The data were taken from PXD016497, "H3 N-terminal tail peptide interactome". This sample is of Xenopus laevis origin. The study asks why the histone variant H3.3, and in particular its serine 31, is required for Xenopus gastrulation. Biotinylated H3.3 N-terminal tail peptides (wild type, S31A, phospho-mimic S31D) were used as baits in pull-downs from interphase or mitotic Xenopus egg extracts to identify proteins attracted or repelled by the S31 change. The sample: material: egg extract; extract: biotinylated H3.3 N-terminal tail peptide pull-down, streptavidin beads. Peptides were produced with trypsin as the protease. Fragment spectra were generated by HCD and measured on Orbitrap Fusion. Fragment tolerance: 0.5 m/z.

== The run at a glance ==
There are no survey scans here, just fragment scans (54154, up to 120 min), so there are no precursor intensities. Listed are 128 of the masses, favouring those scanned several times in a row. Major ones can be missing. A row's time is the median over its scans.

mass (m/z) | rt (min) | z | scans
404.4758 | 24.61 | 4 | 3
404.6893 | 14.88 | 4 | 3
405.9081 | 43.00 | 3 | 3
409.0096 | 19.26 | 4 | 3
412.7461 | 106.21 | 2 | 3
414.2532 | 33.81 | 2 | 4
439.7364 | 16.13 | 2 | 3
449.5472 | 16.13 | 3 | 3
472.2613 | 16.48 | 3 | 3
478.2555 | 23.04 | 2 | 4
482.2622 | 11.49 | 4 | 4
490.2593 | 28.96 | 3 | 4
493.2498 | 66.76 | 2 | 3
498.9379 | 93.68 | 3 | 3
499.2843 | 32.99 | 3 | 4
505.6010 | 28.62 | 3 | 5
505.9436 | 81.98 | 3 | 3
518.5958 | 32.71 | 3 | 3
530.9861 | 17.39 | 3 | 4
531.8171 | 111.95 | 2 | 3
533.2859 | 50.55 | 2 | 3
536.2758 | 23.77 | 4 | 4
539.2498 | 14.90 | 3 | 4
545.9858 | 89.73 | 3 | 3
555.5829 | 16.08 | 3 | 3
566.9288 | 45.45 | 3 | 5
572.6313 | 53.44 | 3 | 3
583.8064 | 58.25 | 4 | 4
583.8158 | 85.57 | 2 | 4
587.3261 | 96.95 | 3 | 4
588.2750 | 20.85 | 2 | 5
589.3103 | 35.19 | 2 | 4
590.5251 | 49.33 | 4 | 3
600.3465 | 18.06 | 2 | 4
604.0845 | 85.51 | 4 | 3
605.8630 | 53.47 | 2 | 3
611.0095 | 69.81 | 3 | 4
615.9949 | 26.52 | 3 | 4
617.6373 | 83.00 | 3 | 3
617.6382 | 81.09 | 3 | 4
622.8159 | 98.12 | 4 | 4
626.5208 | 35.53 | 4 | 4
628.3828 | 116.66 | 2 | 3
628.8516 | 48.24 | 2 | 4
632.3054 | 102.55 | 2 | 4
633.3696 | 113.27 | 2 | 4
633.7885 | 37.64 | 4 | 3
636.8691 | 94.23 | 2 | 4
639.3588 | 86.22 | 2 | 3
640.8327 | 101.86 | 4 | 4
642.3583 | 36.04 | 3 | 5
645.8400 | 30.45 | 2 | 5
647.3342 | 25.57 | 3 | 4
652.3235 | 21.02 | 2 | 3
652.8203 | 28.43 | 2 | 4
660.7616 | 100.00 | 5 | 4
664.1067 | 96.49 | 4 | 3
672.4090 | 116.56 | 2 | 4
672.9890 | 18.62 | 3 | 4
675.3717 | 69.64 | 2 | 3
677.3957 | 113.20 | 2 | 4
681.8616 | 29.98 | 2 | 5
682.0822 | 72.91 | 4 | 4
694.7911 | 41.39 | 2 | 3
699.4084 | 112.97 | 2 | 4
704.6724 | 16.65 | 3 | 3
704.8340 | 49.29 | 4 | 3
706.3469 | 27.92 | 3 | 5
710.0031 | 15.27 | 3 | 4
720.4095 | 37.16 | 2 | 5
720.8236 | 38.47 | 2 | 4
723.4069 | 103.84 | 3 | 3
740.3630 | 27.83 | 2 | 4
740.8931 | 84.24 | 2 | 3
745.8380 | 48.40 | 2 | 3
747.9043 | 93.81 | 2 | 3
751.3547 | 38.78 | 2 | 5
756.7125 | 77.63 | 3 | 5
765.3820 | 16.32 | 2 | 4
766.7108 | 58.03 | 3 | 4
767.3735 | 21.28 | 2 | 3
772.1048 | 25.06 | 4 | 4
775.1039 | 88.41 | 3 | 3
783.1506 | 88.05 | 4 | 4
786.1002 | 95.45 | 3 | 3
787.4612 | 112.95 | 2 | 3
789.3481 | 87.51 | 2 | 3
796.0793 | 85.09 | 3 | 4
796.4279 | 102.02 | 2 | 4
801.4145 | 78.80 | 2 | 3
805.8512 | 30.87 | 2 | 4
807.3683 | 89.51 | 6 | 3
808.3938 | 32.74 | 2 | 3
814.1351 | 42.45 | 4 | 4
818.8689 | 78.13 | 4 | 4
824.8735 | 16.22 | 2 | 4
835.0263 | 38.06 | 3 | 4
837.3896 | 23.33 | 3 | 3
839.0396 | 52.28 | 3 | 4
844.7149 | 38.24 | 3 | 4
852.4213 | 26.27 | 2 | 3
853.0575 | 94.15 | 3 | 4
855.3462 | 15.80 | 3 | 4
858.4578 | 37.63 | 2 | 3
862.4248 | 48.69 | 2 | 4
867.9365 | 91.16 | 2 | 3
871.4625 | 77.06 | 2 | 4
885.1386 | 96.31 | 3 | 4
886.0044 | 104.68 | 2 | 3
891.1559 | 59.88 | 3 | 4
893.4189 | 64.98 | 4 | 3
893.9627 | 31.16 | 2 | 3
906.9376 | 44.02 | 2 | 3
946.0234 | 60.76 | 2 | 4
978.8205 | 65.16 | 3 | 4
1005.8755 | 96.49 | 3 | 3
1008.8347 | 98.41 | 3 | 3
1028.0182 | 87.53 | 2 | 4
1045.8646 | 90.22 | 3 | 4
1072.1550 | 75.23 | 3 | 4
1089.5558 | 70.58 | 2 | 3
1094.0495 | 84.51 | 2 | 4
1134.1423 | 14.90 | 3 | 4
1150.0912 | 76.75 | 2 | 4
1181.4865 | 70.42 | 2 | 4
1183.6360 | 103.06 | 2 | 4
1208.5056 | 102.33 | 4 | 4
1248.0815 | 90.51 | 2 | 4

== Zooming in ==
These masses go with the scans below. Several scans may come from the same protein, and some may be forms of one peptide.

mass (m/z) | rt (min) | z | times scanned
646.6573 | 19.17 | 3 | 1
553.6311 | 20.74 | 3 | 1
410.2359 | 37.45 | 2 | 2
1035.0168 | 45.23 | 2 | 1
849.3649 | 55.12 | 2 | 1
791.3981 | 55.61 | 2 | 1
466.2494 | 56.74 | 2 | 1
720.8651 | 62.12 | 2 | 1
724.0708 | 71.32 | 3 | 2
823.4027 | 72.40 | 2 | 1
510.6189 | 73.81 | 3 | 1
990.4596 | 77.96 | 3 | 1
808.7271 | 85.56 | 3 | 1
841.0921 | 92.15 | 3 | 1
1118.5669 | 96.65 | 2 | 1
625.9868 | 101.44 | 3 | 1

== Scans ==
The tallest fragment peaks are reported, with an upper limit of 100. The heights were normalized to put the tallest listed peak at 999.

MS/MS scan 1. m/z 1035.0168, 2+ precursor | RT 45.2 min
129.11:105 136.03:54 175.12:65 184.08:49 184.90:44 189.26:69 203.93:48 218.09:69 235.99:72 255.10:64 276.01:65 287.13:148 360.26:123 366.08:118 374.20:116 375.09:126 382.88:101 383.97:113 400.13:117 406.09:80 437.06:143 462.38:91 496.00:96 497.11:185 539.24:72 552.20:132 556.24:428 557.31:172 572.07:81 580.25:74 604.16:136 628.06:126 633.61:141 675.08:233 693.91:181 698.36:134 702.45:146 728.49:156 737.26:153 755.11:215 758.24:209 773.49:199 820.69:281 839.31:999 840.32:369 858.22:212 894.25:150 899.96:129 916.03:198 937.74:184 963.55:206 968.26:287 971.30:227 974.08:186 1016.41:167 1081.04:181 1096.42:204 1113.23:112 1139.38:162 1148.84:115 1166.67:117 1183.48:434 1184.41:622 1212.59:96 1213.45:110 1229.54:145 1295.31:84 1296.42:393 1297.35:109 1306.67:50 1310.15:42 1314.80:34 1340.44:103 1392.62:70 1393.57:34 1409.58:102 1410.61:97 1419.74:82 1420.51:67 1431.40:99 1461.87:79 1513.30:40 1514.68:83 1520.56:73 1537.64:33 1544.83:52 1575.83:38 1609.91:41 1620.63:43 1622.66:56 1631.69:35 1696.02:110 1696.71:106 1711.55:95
Interpreted peaks:
175.12 → y1
556.24 → y5
839.31 → y8
968.26 → y9
1096.42 → y10
1183.48 → y11
1296.42 → y12
1409.58 → y13
1537.64 → y14
374.20 → b4
539.24 → y5-NH3
1392.62 → y13-NH3
1213.45 → b12-NH3
218.09 → a3
557.31 → y5 isotope
840.32 → y8 isotope
1297.35 → y12 isotope
1393.57 → y13-NH3 isotope
1410.61 → y13 isotope
ID: STGQSAQLLSQEPGEPQGVR
Certainty: confident, 99%
Not ruled out: n/a
Source protein: Nuclear pore complex protein Nup93 (nup93, Q7ZX96)

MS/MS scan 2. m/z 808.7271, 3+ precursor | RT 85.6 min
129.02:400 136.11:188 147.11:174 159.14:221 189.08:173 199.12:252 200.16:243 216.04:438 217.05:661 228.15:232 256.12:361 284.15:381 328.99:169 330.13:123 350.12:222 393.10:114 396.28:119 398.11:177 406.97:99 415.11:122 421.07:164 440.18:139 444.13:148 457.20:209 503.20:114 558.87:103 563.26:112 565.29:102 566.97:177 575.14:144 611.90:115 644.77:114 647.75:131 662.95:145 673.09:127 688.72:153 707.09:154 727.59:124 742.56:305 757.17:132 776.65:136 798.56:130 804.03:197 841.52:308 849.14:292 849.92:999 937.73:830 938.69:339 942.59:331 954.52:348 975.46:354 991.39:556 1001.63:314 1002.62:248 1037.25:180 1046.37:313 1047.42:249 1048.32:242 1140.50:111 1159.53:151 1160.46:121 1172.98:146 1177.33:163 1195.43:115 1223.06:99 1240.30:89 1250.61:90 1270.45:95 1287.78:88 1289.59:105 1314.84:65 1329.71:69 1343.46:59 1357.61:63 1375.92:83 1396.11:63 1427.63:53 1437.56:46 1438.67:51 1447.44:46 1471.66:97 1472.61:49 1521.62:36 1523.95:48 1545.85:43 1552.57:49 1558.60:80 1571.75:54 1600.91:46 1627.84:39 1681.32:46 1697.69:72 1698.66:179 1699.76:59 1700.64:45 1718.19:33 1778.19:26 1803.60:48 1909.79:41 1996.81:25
Interpreted peaks:
147.11 → y1
1195.43 → y9
1600.91 → y12
1697.69 → y13
849.92 → y13 2+
566.97 → y13 3+
942.59 → y14 2+
991.39 → y15 2+
217.05 → b2
444.13 → b4
558.87 → b9 2+
1343.46 → b11
1627.84 → b13
129.02 → y1-H2O
199.12 → b2-H2O
189.08 → a2
1471.66 → b12 or y11
136.11 → imm Y
159.14 → imm W
ID: SELNPWPEYINQRLEMYNK
Certainty: confident, 99%
Not ruled out: n/a
Source protein: threonine--tRNA ligase (XELAEV_18008384mg, A0A974I5X7)

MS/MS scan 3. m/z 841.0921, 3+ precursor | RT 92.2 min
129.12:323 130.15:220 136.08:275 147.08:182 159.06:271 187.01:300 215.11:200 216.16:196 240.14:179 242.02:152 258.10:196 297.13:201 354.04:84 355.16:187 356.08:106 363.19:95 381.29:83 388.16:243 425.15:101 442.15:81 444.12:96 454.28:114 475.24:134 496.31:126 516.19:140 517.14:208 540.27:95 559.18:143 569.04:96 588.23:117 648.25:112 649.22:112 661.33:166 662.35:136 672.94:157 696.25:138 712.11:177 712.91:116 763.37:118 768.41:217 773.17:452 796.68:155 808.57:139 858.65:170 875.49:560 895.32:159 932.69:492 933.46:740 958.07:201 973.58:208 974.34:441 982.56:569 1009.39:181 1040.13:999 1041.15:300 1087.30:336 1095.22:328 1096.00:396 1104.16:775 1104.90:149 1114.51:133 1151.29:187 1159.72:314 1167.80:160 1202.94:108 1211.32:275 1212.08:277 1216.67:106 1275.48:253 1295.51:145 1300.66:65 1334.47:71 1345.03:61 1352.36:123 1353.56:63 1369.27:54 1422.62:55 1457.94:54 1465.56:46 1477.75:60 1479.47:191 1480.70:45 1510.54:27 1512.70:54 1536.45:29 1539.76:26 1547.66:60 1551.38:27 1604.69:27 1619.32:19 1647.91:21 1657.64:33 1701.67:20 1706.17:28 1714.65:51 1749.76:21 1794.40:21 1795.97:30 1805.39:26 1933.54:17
Interpreted peaks:
147.08 → y1
388.16 → y3
475.24 → y4
661.33 → y6
808.57 → y7
895.32 → y8
1009.39 → y9
1422.62 → y13
712.11 → y13 2+
768.41 → y14 2+
1749.76 → y16
875.49 → y16 2+
933.46 → y17 2+
982.56 → y18 2+
1040.13 → y19 2+
1104.16 → y20 2+
1212.08 → y22 2+
187.01 → b2
1512.70 → b14
129.12 → y1-H2O
258.10 → y2-NH3
973.58 → y18-H2O 2+
1095.22 → y20-H2O 2+
297.13 → b3-H2O
425.15 → b4-H2O
540.27 → b5-H2O
159.06 → a2
ID: VSQQDVDTLLREGANSFGESLQK
Certainty: confident, 99%
Not ruled out: n/a
Source protein: MGC83295 protein (nup205.S, Q642R6)

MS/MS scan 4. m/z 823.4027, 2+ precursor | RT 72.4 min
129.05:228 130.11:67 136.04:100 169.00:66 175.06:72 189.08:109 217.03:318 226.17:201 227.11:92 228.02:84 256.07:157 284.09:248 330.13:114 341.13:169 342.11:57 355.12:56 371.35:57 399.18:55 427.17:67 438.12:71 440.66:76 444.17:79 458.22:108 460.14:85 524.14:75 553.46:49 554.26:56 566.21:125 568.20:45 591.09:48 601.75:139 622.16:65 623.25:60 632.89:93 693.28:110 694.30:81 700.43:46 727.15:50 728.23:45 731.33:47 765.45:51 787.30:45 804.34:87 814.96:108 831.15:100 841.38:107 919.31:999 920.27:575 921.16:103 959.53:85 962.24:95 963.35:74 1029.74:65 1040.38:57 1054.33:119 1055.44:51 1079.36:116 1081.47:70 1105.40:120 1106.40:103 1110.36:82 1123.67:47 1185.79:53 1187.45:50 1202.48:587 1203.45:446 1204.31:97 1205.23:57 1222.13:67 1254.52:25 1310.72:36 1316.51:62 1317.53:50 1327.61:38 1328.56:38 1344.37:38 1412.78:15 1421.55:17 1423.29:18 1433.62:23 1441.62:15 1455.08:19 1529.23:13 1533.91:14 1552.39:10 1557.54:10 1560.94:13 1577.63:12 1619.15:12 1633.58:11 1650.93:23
Against scan 2, this peptide measures about 778.37 Da lighter. The peaks in common include scan 2's b2 and b4. Shifted by that mass, divided by the ion's charge: that scan's y13 to 919.31 (y7 here), y15 2+ to 601.75 (y9 2+ here).
Interpreted peaks:
175.06 → y1
693.28 → y5
919.31 → y7
460.14 → y7 2+
1105.40 → y8
1202.48 → y9
601.75 → y9 2+
1316.51 → y10
217.03 → b2
330.13 → b3
444.17 → b4
727.15 → b6
399.18 → y3-H2O
804.34 → y6-H2O
427.17 → b4-NH3
524.14 → b5-NH3
189.08 → a2
136.04 → imm Y
920.27 → y7 isotope
1106.40 → y8 isotope
1203.45 → y9 isotope
1317.53 → y10 isotope
ID: SELNPWPEYINQR
Certainty: confident, 99%
Not ruled out: n/a
Source protein: threonine--tRNA ligase (XELAEV_18008384mg, A0A974I5X7)

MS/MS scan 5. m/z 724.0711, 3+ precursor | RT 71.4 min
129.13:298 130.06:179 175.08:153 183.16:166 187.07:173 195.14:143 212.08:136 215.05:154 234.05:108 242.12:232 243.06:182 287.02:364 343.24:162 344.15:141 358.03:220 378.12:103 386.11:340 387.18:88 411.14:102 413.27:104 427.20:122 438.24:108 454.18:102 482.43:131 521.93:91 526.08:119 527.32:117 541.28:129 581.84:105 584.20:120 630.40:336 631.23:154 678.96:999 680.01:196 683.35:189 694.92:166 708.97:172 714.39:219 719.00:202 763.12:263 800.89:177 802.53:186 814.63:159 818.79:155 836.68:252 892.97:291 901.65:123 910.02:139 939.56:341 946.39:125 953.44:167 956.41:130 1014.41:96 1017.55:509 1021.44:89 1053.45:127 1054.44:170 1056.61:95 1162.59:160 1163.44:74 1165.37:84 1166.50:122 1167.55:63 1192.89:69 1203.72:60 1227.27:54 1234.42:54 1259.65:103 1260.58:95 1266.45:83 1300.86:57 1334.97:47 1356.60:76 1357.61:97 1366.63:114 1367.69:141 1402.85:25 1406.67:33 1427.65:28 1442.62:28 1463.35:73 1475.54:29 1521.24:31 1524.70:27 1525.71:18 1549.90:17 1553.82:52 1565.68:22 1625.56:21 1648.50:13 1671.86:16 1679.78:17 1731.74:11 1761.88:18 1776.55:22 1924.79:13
Interpreted peaks:
343.24 → y3
1162.59 → y11
581.84 → y11 2+
1259.65 → y12
630.40 → y12 2+
1356.60 → y13
678.96 → y13 2+
1427.65 → y14
714.39 → y14 2+
1524.70 → y15
763.12 → y15 2+
1671.86 → y16
836.68 → y16 2+
892.97 → y17 2+
287.02 → b3
386.11 → b4
129.13 → y1-H2O
387.18 → b4 isotope
1163.44 → y11 isotope
1260.58 → y12 isotope
1525.71 → y15 isotope
ID: DGNVIFPAPPPNKIPQAAPVK
Certainty: confident, 99%
Not ruled out: n/a
Source protein: NAD(P) transhydrogenase, mitochondrial (nnt.L, Q66J07)

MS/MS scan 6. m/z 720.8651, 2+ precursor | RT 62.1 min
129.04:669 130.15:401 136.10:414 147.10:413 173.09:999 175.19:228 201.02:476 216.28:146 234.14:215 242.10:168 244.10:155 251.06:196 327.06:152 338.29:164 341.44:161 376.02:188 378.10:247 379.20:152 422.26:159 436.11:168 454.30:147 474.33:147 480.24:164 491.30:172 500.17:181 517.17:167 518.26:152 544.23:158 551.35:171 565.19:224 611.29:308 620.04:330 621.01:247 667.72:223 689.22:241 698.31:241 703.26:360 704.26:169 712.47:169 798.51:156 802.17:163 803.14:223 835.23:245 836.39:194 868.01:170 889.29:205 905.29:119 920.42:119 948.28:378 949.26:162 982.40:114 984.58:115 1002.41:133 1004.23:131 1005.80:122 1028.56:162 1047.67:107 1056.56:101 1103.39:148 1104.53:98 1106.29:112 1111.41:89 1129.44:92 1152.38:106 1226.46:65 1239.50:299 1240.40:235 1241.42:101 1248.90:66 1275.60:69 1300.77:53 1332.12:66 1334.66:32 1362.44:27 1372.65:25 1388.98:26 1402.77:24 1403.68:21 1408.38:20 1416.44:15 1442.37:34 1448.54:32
Interpreted peaks:
147.10 → y1
234.14 → y2
436.11 → y4
551.35 → y5
698.31 → y6
835.23 → y7
948.28 → y8
1152.38 → y10
1239.50 → y11
620.04 → y11 2+
201.02 → b2
889.29 → b8
1004.23 → b9
129.04 → y1-H2O
611.29 → y11-H2O 2+
1334.66 → y12-H2O
327.06 → b4-H2O
1275.60 → b12-H2O
173.09 → a2
949.26 → y8 isotope
1240.40 → y11 isotope
ID: SLSGFLHFDTTSK picked at isotope +1
Certainty: confident, 99%
Not ruled out: n/a
Source protein: MGC83295 protein (nup205.S, Q642R6)

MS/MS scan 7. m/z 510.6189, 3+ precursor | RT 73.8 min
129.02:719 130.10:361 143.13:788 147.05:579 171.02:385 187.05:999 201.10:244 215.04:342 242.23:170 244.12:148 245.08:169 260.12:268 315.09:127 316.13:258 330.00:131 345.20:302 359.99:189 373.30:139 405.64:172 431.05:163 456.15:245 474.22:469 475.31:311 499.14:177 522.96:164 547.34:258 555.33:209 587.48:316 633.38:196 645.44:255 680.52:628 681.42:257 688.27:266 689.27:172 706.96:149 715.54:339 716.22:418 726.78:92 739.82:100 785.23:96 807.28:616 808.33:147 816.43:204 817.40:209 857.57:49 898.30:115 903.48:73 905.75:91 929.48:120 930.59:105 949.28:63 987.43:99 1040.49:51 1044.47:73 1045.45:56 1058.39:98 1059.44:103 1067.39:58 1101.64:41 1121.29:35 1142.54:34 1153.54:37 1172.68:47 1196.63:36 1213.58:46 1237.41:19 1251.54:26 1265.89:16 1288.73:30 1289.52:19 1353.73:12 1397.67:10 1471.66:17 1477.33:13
Interpreted peaks:
147.05 → y1
260.12 → y2
373.30 → y3
187.05 → y3 2+
688.27 → y6
345.20 → y6 2+
816.43 → y7
929.48 → y8
1044.47 → y9
522.96 → y9 2+
587.48 → y10 2+
1288.73 → y11
680.52 → y12 2+
716.22 → y13 2+
171.02 → b2
242.23 → b3
129.02 → y1-H2O
706.96 → y13-H2O 2+
143.13 → a2
1045.45 → y9 isotope
ID: VAADEDLKLSDLLK
Certainty: confident, 99%
Not ruled out: n/a
Source protein: Sorting nexin (XELAEV_18039948mg, A0A974C9L3)

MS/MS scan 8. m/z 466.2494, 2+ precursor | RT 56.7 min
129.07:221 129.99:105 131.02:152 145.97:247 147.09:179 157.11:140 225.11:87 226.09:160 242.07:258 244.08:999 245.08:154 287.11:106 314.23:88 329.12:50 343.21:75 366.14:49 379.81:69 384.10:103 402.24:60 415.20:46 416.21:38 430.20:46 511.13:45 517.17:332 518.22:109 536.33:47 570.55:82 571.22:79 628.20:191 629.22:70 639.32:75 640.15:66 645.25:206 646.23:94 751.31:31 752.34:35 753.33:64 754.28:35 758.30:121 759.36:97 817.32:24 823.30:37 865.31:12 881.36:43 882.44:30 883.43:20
Interpreted peaks:
244.08 → y2
343.21 → y3
430.20 → y4
517.17 → y5
645.25 → y6
758.30 → y7
379.81 → y7 2+
287.11 → b2
415.20 → b3
129.07 → y1-H2O
226.09 → y2-H2O
628.20 → y6-NH3
314.23 → y6-H2O 2+
571.22 → b5-H2O
145.97 → a1
518.22 → y5 isotope
629.22 → y6-NH3 isotope
646.23 → y6 isotope
ID: (+42.01)-MLQSSVPK
Certainty: confident, 99%
Not ruled out: n/a
Source protein: T-complex protein 1 subunit delta (cct4.L, Q6GN66)

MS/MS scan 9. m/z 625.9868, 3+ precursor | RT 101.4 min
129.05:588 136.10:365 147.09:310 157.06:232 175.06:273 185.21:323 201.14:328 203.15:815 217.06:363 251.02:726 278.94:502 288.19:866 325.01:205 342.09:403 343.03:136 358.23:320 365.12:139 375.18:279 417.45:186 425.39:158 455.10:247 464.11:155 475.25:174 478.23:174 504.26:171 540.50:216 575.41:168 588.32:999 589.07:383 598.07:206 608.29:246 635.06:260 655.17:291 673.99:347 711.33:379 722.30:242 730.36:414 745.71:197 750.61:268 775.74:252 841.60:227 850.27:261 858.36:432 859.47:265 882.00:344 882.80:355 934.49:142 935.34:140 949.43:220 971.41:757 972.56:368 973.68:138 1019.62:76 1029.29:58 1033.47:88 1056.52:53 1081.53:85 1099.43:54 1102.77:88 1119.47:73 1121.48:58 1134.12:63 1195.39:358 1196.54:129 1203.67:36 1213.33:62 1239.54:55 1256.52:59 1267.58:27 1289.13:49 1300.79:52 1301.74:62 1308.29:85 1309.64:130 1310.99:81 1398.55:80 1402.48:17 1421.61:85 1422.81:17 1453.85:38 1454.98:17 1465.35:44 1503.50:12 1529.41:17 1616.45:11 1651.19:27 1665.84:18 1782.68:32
Interpreted peaks:
147.09 → y1
365.12 → y3
722.30 → y6
850.27 → y7
949.43 → y8
475.25 → y8 2+
1195.39 → y10
598.07 → y10 2+
655.17 → y11 2+
1421.61 → y12
711.33 → y12 2+
775.74 → y13 2+
1665.84 → y14
882.00 → y15 2+
588.32 → y15 3+
455.10 → b4
129.05 → y1-H2O
575.41 → y5-H2O
464.11 → y4 or b8 2+
1196.54 → y10 isotope
1422.81 → y12 isotope
ID: IPDEIIDMVKEEVMSK
Certainty: confident, 99%
Not ruled out: n/a
Source protein: U6 snRNA-associated Sm-like protein LSm4 (lsm4.S, Q5U5A5)

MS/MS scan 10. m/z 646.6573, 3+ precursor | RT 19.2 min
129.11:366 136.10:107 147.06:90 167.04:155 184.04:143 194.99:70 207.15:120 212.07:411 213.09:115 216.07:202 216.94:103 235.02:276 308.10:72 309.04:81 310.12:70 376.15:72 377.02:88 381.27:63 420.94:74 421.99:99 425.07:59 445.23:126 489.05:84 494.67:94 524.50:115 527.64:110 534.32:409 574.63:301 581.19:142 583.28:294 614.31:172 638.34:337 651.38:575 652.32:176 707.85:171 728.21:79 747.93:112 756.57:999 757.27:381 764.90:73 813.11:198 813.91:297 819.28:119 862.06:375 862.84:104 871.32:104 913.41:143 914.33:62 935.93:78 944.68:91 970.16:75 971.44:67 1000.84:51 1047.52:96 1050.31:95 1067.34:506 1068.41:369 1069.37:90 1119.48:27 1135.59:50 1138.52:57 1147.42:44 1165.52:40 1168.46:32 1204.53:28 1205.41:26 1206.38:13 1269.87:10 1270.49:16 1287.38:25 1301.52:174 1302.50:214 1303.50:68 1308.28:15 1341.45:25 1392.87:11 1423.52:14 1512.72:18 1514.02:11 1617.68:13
Interpreted peaks:
913.41 → y7
1067.34 → y9
534.32 → y9 2+
1204.53 → y10
1301.52 → y11
651.38 → y11 2+
707.85 → y12 2+
756.57 → y13 2+
813.91 → y14 2+
862.06 → y15 2+
216.07 → b2
871.32 → b8
1135.59 → b11-H2O
914.33 → y7 isotope
1068.41 → y9 isotope
1205.41 → y10 isotope
ID: TNPNPLPHPGQQEQQPR
Certainty: confident, 99%
Not ruled out: n/a
Source protein: 3-phosphoinositide-dependent protein kinase 1 (XELAEV_18045254mg, A0A974C027)

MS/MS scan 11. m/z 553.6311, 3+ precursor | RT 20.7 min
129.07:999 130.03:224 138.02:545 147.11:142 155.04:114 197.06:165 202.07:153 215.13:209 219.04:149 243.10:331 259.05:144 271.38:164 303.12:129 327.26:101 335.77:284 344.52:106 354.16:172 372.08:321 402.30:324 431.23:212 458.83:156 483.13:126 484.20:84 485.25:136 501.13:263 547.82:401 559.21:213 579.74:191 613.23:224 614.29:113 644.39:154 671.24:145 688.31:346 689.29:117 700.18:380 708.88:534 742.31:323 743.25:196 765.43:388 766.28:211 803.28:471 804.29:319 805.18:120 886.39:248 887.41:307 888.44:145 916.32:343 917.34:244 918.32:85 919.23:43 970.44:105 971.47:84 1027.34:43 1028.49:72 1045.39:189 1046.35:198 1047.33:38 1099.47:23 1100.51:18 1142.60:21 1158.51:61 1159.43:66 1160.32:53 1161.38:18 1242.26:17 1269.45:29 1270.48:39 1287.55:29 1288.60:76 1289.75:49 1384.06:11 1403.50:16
Interpreted peaks:
147.11 → y1
303.12 → y2
431.23 → y3
559.21 → y4
688.31 → y5
344.52 → y5 2+
803.28 → y6
402.30 → y6 2+
916.32 → y7
458.83 → y7 2+
1045.39 → y8
1158.51 → y9
579.74 → y9 2+
1287.55 → y10
644.39 → y10 2+
708.88 → y11 2+
765.43 → y12 2+
613.23 → b5
742.31 → b6
372.08 → b6 2+
970.44 → b8
1099.47 → b9
129.07 → y1-H2O
671.24 → y5-NH3
1027.34 → y8-H2O
1028.49 → y8-NH3
1269.45 → y10-H2O
1270.48 → y10-NH3
354.16 → b3-NH3
483.13 → b4-NH3
689.29 → y5 isotope
743.25 → b6 isotope
917.34 → y7 isotope
1100.51 → b9 isotope
ID: KLEELELDEQQRK picked at isotope +1
Certainty: probable, 90%
Not ruled out: n/a
Source protein: Dual specificity mitogen-activated protein kinase kinase 1 (map2k1, Q05116)

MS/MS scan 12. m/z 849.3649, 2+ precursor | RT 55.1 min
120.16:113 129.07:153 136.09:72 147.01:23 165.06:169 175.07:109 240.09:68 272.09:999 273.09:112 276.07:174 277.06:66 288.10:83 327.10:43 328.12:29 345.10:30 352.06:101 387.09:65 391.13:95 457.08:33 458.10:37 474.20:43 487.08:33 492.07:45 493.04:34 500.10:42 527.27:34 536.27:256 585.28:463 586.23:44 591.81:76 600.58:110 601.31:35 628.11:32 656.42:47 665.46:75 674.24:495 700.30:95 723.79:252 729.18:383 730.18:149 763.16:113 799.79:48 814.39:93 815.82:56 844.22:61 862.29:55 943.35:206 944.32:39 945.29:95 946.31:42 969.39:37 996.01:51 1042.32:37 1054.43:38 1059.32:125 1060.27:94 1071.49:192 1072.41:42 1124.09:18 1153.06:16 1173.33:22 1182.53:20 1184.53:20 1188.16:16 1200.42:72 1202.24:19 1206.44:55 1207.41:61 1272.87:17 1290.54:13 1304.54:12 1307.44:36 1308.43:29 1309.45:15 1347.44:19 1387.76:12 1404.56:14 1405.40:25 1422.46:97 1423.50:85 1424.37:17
Interpreted peaks:
175.07 → y1
272.09 → y2
387.09 → y3
729.18 → y6
844.22 → y7
945.29 → y8
1059.32 → y9
1206.44 → y10
1307.44 → y11
1422.46 → y12
276.07 → b2
391.13 → b3
492.07 → b4
969.39 → b8
500.10 → y4-H2O
1042.32 → y9-NH3
1404.56 → y12-H2O
1405.40 → y12-NH3
474.20 → b4-H2O
730.18 → y6 isotope
946.31 → y8 isotope
1060.27 → y9 isotope
1308.43 → y11 isotope
1423.50 → y12 isotope
ID: FQDTFNTDPNMDPR
Certainty: confident, 99%
Not ruled out: n/a
Source protein: MGC83295 protein (nup205.S, Q642R6)

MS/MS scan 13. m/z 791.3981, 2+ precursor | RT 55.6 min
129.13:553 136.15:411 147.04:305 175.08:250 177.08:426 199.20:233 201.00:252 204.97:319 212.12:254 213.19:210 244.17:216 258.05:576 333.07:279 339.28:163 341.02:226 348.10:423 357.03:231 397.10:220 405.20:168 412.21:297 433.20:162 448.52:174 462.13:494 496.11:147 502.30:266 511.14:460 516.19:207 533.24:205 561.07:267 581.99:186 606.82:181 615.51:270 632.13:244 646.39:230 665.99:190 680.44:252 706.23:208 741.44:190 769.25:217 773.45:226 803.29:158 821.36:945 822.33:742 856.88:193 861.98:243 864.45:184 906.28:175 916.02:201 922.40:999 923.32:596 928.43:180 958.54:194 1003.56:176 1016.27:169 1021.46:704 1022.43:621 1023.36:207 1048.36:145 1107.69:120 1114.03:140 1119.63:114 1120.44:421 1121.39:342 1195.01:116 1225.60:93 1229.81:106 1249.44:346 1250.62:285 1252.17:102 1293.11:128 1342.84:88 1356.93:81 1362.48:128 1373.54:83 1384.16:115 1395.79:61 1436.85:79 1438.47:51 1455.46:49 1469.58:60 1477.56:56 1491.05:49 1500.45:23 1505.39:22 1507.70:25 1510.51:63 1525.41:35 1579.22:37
Interpreted peaks:
147.04 → y1
348.10 → y3
511.14 → y4
821.36 → y7
922.40 → y8
1021.46 → y9
1120.44 → y10
1249.44 → y11
204.97 → b2
333.07 → b3
462.13 → b4
706.23 → y6-H2O
803.29 → y7-H2O
680.44 → y12-H2O 2+
1507.70 → y13-NH3
177.08 → a2
533.24 → a5
561.07 → b5 or y10 2+
136.15 → imm Y
923.32 → y8 isotope
1121.39 → y10 isotope
1250.62 → y11 isotope
ID: GFQEVVTPNVYNSK
Certainty: confident, 99%
Not ruled out: n/a
Source protein: threonine--tRNA ligase (XELAEV_18008384mg, A0A974I5X7)

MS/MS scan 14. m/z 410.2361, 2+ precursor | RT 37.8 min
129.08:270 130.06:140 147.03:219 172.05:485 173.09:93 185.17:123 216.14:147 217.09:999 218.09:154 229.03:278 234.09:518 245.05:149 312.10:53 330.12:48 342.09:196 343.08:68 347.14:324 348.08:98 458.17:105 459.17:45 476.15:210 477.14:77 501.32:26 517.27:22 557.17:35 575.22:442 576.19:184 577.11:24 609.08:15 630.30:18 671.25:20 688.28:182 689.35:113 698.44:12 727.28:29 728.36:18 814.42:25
Interpreted peaks:
147.03 → y1
234.09 → y2
347.14 → y3
476.15 → y4
575.22 → y5
688.28 → y6
245.05 → b2
129.08 → y1-H2O
216.14 → y2-H2O
330.12 → y3-NH3
458.17 → y4-H2O
557.17 → y5-H2O
671.25 → y6-NH3
217.09 → a2
477.14 → y4 isotope
576.19 → y5 isotope
ID: MLVELSK
Certainty: likely, 75%
Not ruled out: LMVELSK (unlikely, 20%)
Source protein: T-complex protein 1 subunit delta (cct4.L, Q6GN66), if the peptide is right

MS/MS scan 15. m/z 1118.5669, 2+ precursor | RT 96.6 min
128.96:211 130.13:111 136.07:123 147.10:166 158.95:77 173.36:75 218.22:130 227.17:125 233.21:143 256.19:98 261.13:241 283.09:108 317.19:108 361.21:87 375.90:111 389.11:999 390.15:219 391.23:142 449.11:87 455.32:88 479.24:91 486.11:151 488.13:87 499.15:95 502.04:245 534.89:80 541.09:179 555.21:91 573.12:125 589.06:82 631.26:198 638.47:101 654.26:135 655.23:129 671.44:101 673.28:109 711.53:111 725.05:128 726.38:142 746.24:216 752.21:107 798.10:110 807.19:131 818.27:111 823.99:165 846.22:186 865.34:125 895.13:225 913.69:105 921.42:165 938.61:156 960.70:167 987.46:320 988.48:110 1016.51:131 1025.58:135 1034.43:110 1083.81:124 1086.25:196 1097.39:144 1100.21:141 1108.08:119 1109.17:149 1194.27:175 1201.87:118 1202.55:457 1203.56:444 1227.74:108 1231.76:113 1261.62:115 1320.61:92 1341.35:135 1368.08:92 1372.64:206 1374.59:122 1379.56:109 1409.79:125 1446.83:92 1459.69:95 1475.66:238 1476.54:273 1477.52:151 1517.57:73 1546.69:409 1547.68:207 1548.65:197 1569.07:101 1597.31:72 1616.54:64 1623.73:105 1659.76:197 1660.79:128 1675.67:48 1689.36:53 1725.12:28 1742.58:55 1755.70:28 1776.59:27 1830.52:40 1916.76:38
Interpreted peaks:
147.10 → y1
317.19 → y3
631.26 → y6
746.24 → y7
987.46 → y10
1202.55 → y12
1372.64 → y14
1475.66 → y15
1546.69 → y16
1659.76 → y17
449.11 → b4
921.42 → b9
1034.43 → b10
128.96 → y1-H2O
673.28 → b6-NH3
846.22 → b8-H2O
136.07 → imm Y
988.48 → y10 isotope
1476.54 → y15 isotope
1547.68 → y16 isotope
1660.79 → y17 isotope
ID: STPYQIACGISQGLADNTVVAK
Certainty: confident, 99%
Not ruled out: n/a
Source protein: threonine--tRNA ligase (XELAEV_18008384mg, A0A974I5X7)

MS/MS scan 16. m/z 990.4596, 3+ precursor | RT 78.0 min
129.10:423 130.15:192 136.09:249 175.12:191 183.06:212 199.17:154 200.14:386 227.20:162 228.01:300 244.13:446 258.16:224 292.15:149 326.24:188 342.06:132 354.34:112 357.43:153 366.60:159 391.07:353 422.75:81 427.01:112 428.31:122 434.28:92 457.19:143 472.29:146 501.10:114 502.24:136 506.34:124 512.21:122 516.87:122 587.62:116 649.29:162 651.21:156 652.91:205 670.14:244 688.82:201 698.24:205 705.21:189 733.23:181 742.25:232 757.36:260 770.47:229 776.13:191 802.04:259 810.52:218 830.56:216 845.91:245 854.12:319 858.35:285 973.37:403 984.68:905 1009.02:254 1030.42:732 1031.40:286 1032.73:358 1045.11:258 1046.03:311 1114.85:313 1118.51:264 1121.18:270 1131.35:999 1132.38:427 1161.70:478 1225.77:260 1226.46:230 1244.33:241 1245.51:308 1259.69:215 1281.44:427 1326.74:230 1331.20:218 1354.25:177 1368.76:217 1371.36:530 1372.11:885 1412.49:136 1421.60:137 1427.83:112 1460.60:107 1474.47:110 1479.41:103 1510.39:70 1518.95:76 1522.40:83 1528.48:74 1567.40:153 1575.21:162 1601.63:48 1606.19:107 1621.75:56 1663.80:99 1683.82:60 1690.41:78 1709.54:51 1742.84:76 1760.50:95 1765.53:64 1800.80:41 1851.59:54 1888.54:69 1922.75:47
Interpreted peaks:
175.12 → y1
670.14 → y5
757.36 → y6
858.35 → y7
973.37 → y8
1030.42 → y9
1131.35 → y10
1161.70 → y20 2+
1372.11 → y23 2+
1421.60 → y24 2+
228.01 → b2
391.07 → b3
776.13 → b6
1281.44 → b10
698.24 → b11 2+
1800.80 → y16-NH3
501.10 → b4-H2O
502.24 → b4-NH3
1621.75 → b13-NH3
1922.75 → b16-NH3
200.14 → a2
1226.46 → y11-H2O or y21 2+
984.68 → precursor-H2O 3+
136.09 → imm Y
1031.40 → y9 isotope
1132.38 → y10 isotope
ID: QVYQQEYGRELEDSITGDTSGYFQR
Certainty: confident, 99%
Not ruled out: n/a
Source protein: Annexin (anxa5.S, Q6GR36)

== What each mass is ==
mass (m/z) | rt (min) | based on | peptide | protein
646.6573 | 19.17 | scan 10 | TNPNPLPHPGQQEQQPR | 3-phosphoinositide-dependent protein kinase 1 (A0A974C027)
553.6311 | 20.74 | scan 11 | KLEELELDEQQRK picked at isotope +1 | map2k1
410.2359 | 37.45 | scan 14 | MLVELSK (uncertain) | cct4.L, if the peptide is right
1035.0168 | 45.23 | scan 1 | STGQSAQLLSQEPGEPQGVR | nup93
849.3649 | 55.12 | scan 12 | FQDTFNTDPNMDPR | nup205.S
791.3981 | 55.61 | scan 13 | GFQEVVTPNVYNSK | threonine--tRNA ligase (A0A974I5X7)
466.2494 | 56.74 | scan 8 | (+42.01)-MLQSSVPK | cct4.L
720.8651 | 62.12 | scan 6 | SLSGFLHFDTTSK picked at isotope +1 | nup205.S
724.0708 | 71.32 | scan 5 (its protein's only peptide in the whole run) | DGNVIFPAPPPNKIPQAAPVK | nnt.L (rests on one peptide)
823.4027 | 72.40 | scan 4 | SELNPWPEYINQR | threonine--tRNA ligase (A0A974I5X7)
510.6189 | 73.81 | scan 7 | VAADEDLKLSDLLK | Sorting nexin (A0A974C9L3)
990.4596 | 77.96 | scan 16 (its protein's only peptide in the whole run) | QVYQQEYGRELEDSITGDTSGYFQR | anxa5.S (rests on one peptide)
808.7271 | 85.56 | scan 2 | SELNPWPEYINQRLEMYNK | threonine--tRNA ligase (A0A974I5X7)
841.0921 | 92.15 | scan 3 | VSQQDVDTLLREGANSFGESLQK | nup205.S
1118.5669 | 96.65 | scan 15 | STPYQIACGISQGLADNTVVAK | threonine--tRNA ligase (A0A974I5X7)
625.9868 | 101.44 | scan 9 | IPDEIIDMVKEEVMSK | lsm4.S

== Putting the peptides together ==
- Scans 2, 4, 13 and 15: 4 peptides of threonine--tRNA ligase (XELAEV_18008384mg, A0A974I5X7). These scans cover residues 43-61, 98-119 and 366-379 of its 721 residues.
- Scans 3, 6 and 12: 3 peptides of MGC83295 protein (nup205.S, Q642R6). These scans cover residues 1163-1175, 1934-1947 and 1954-1976 of its 2011 residues.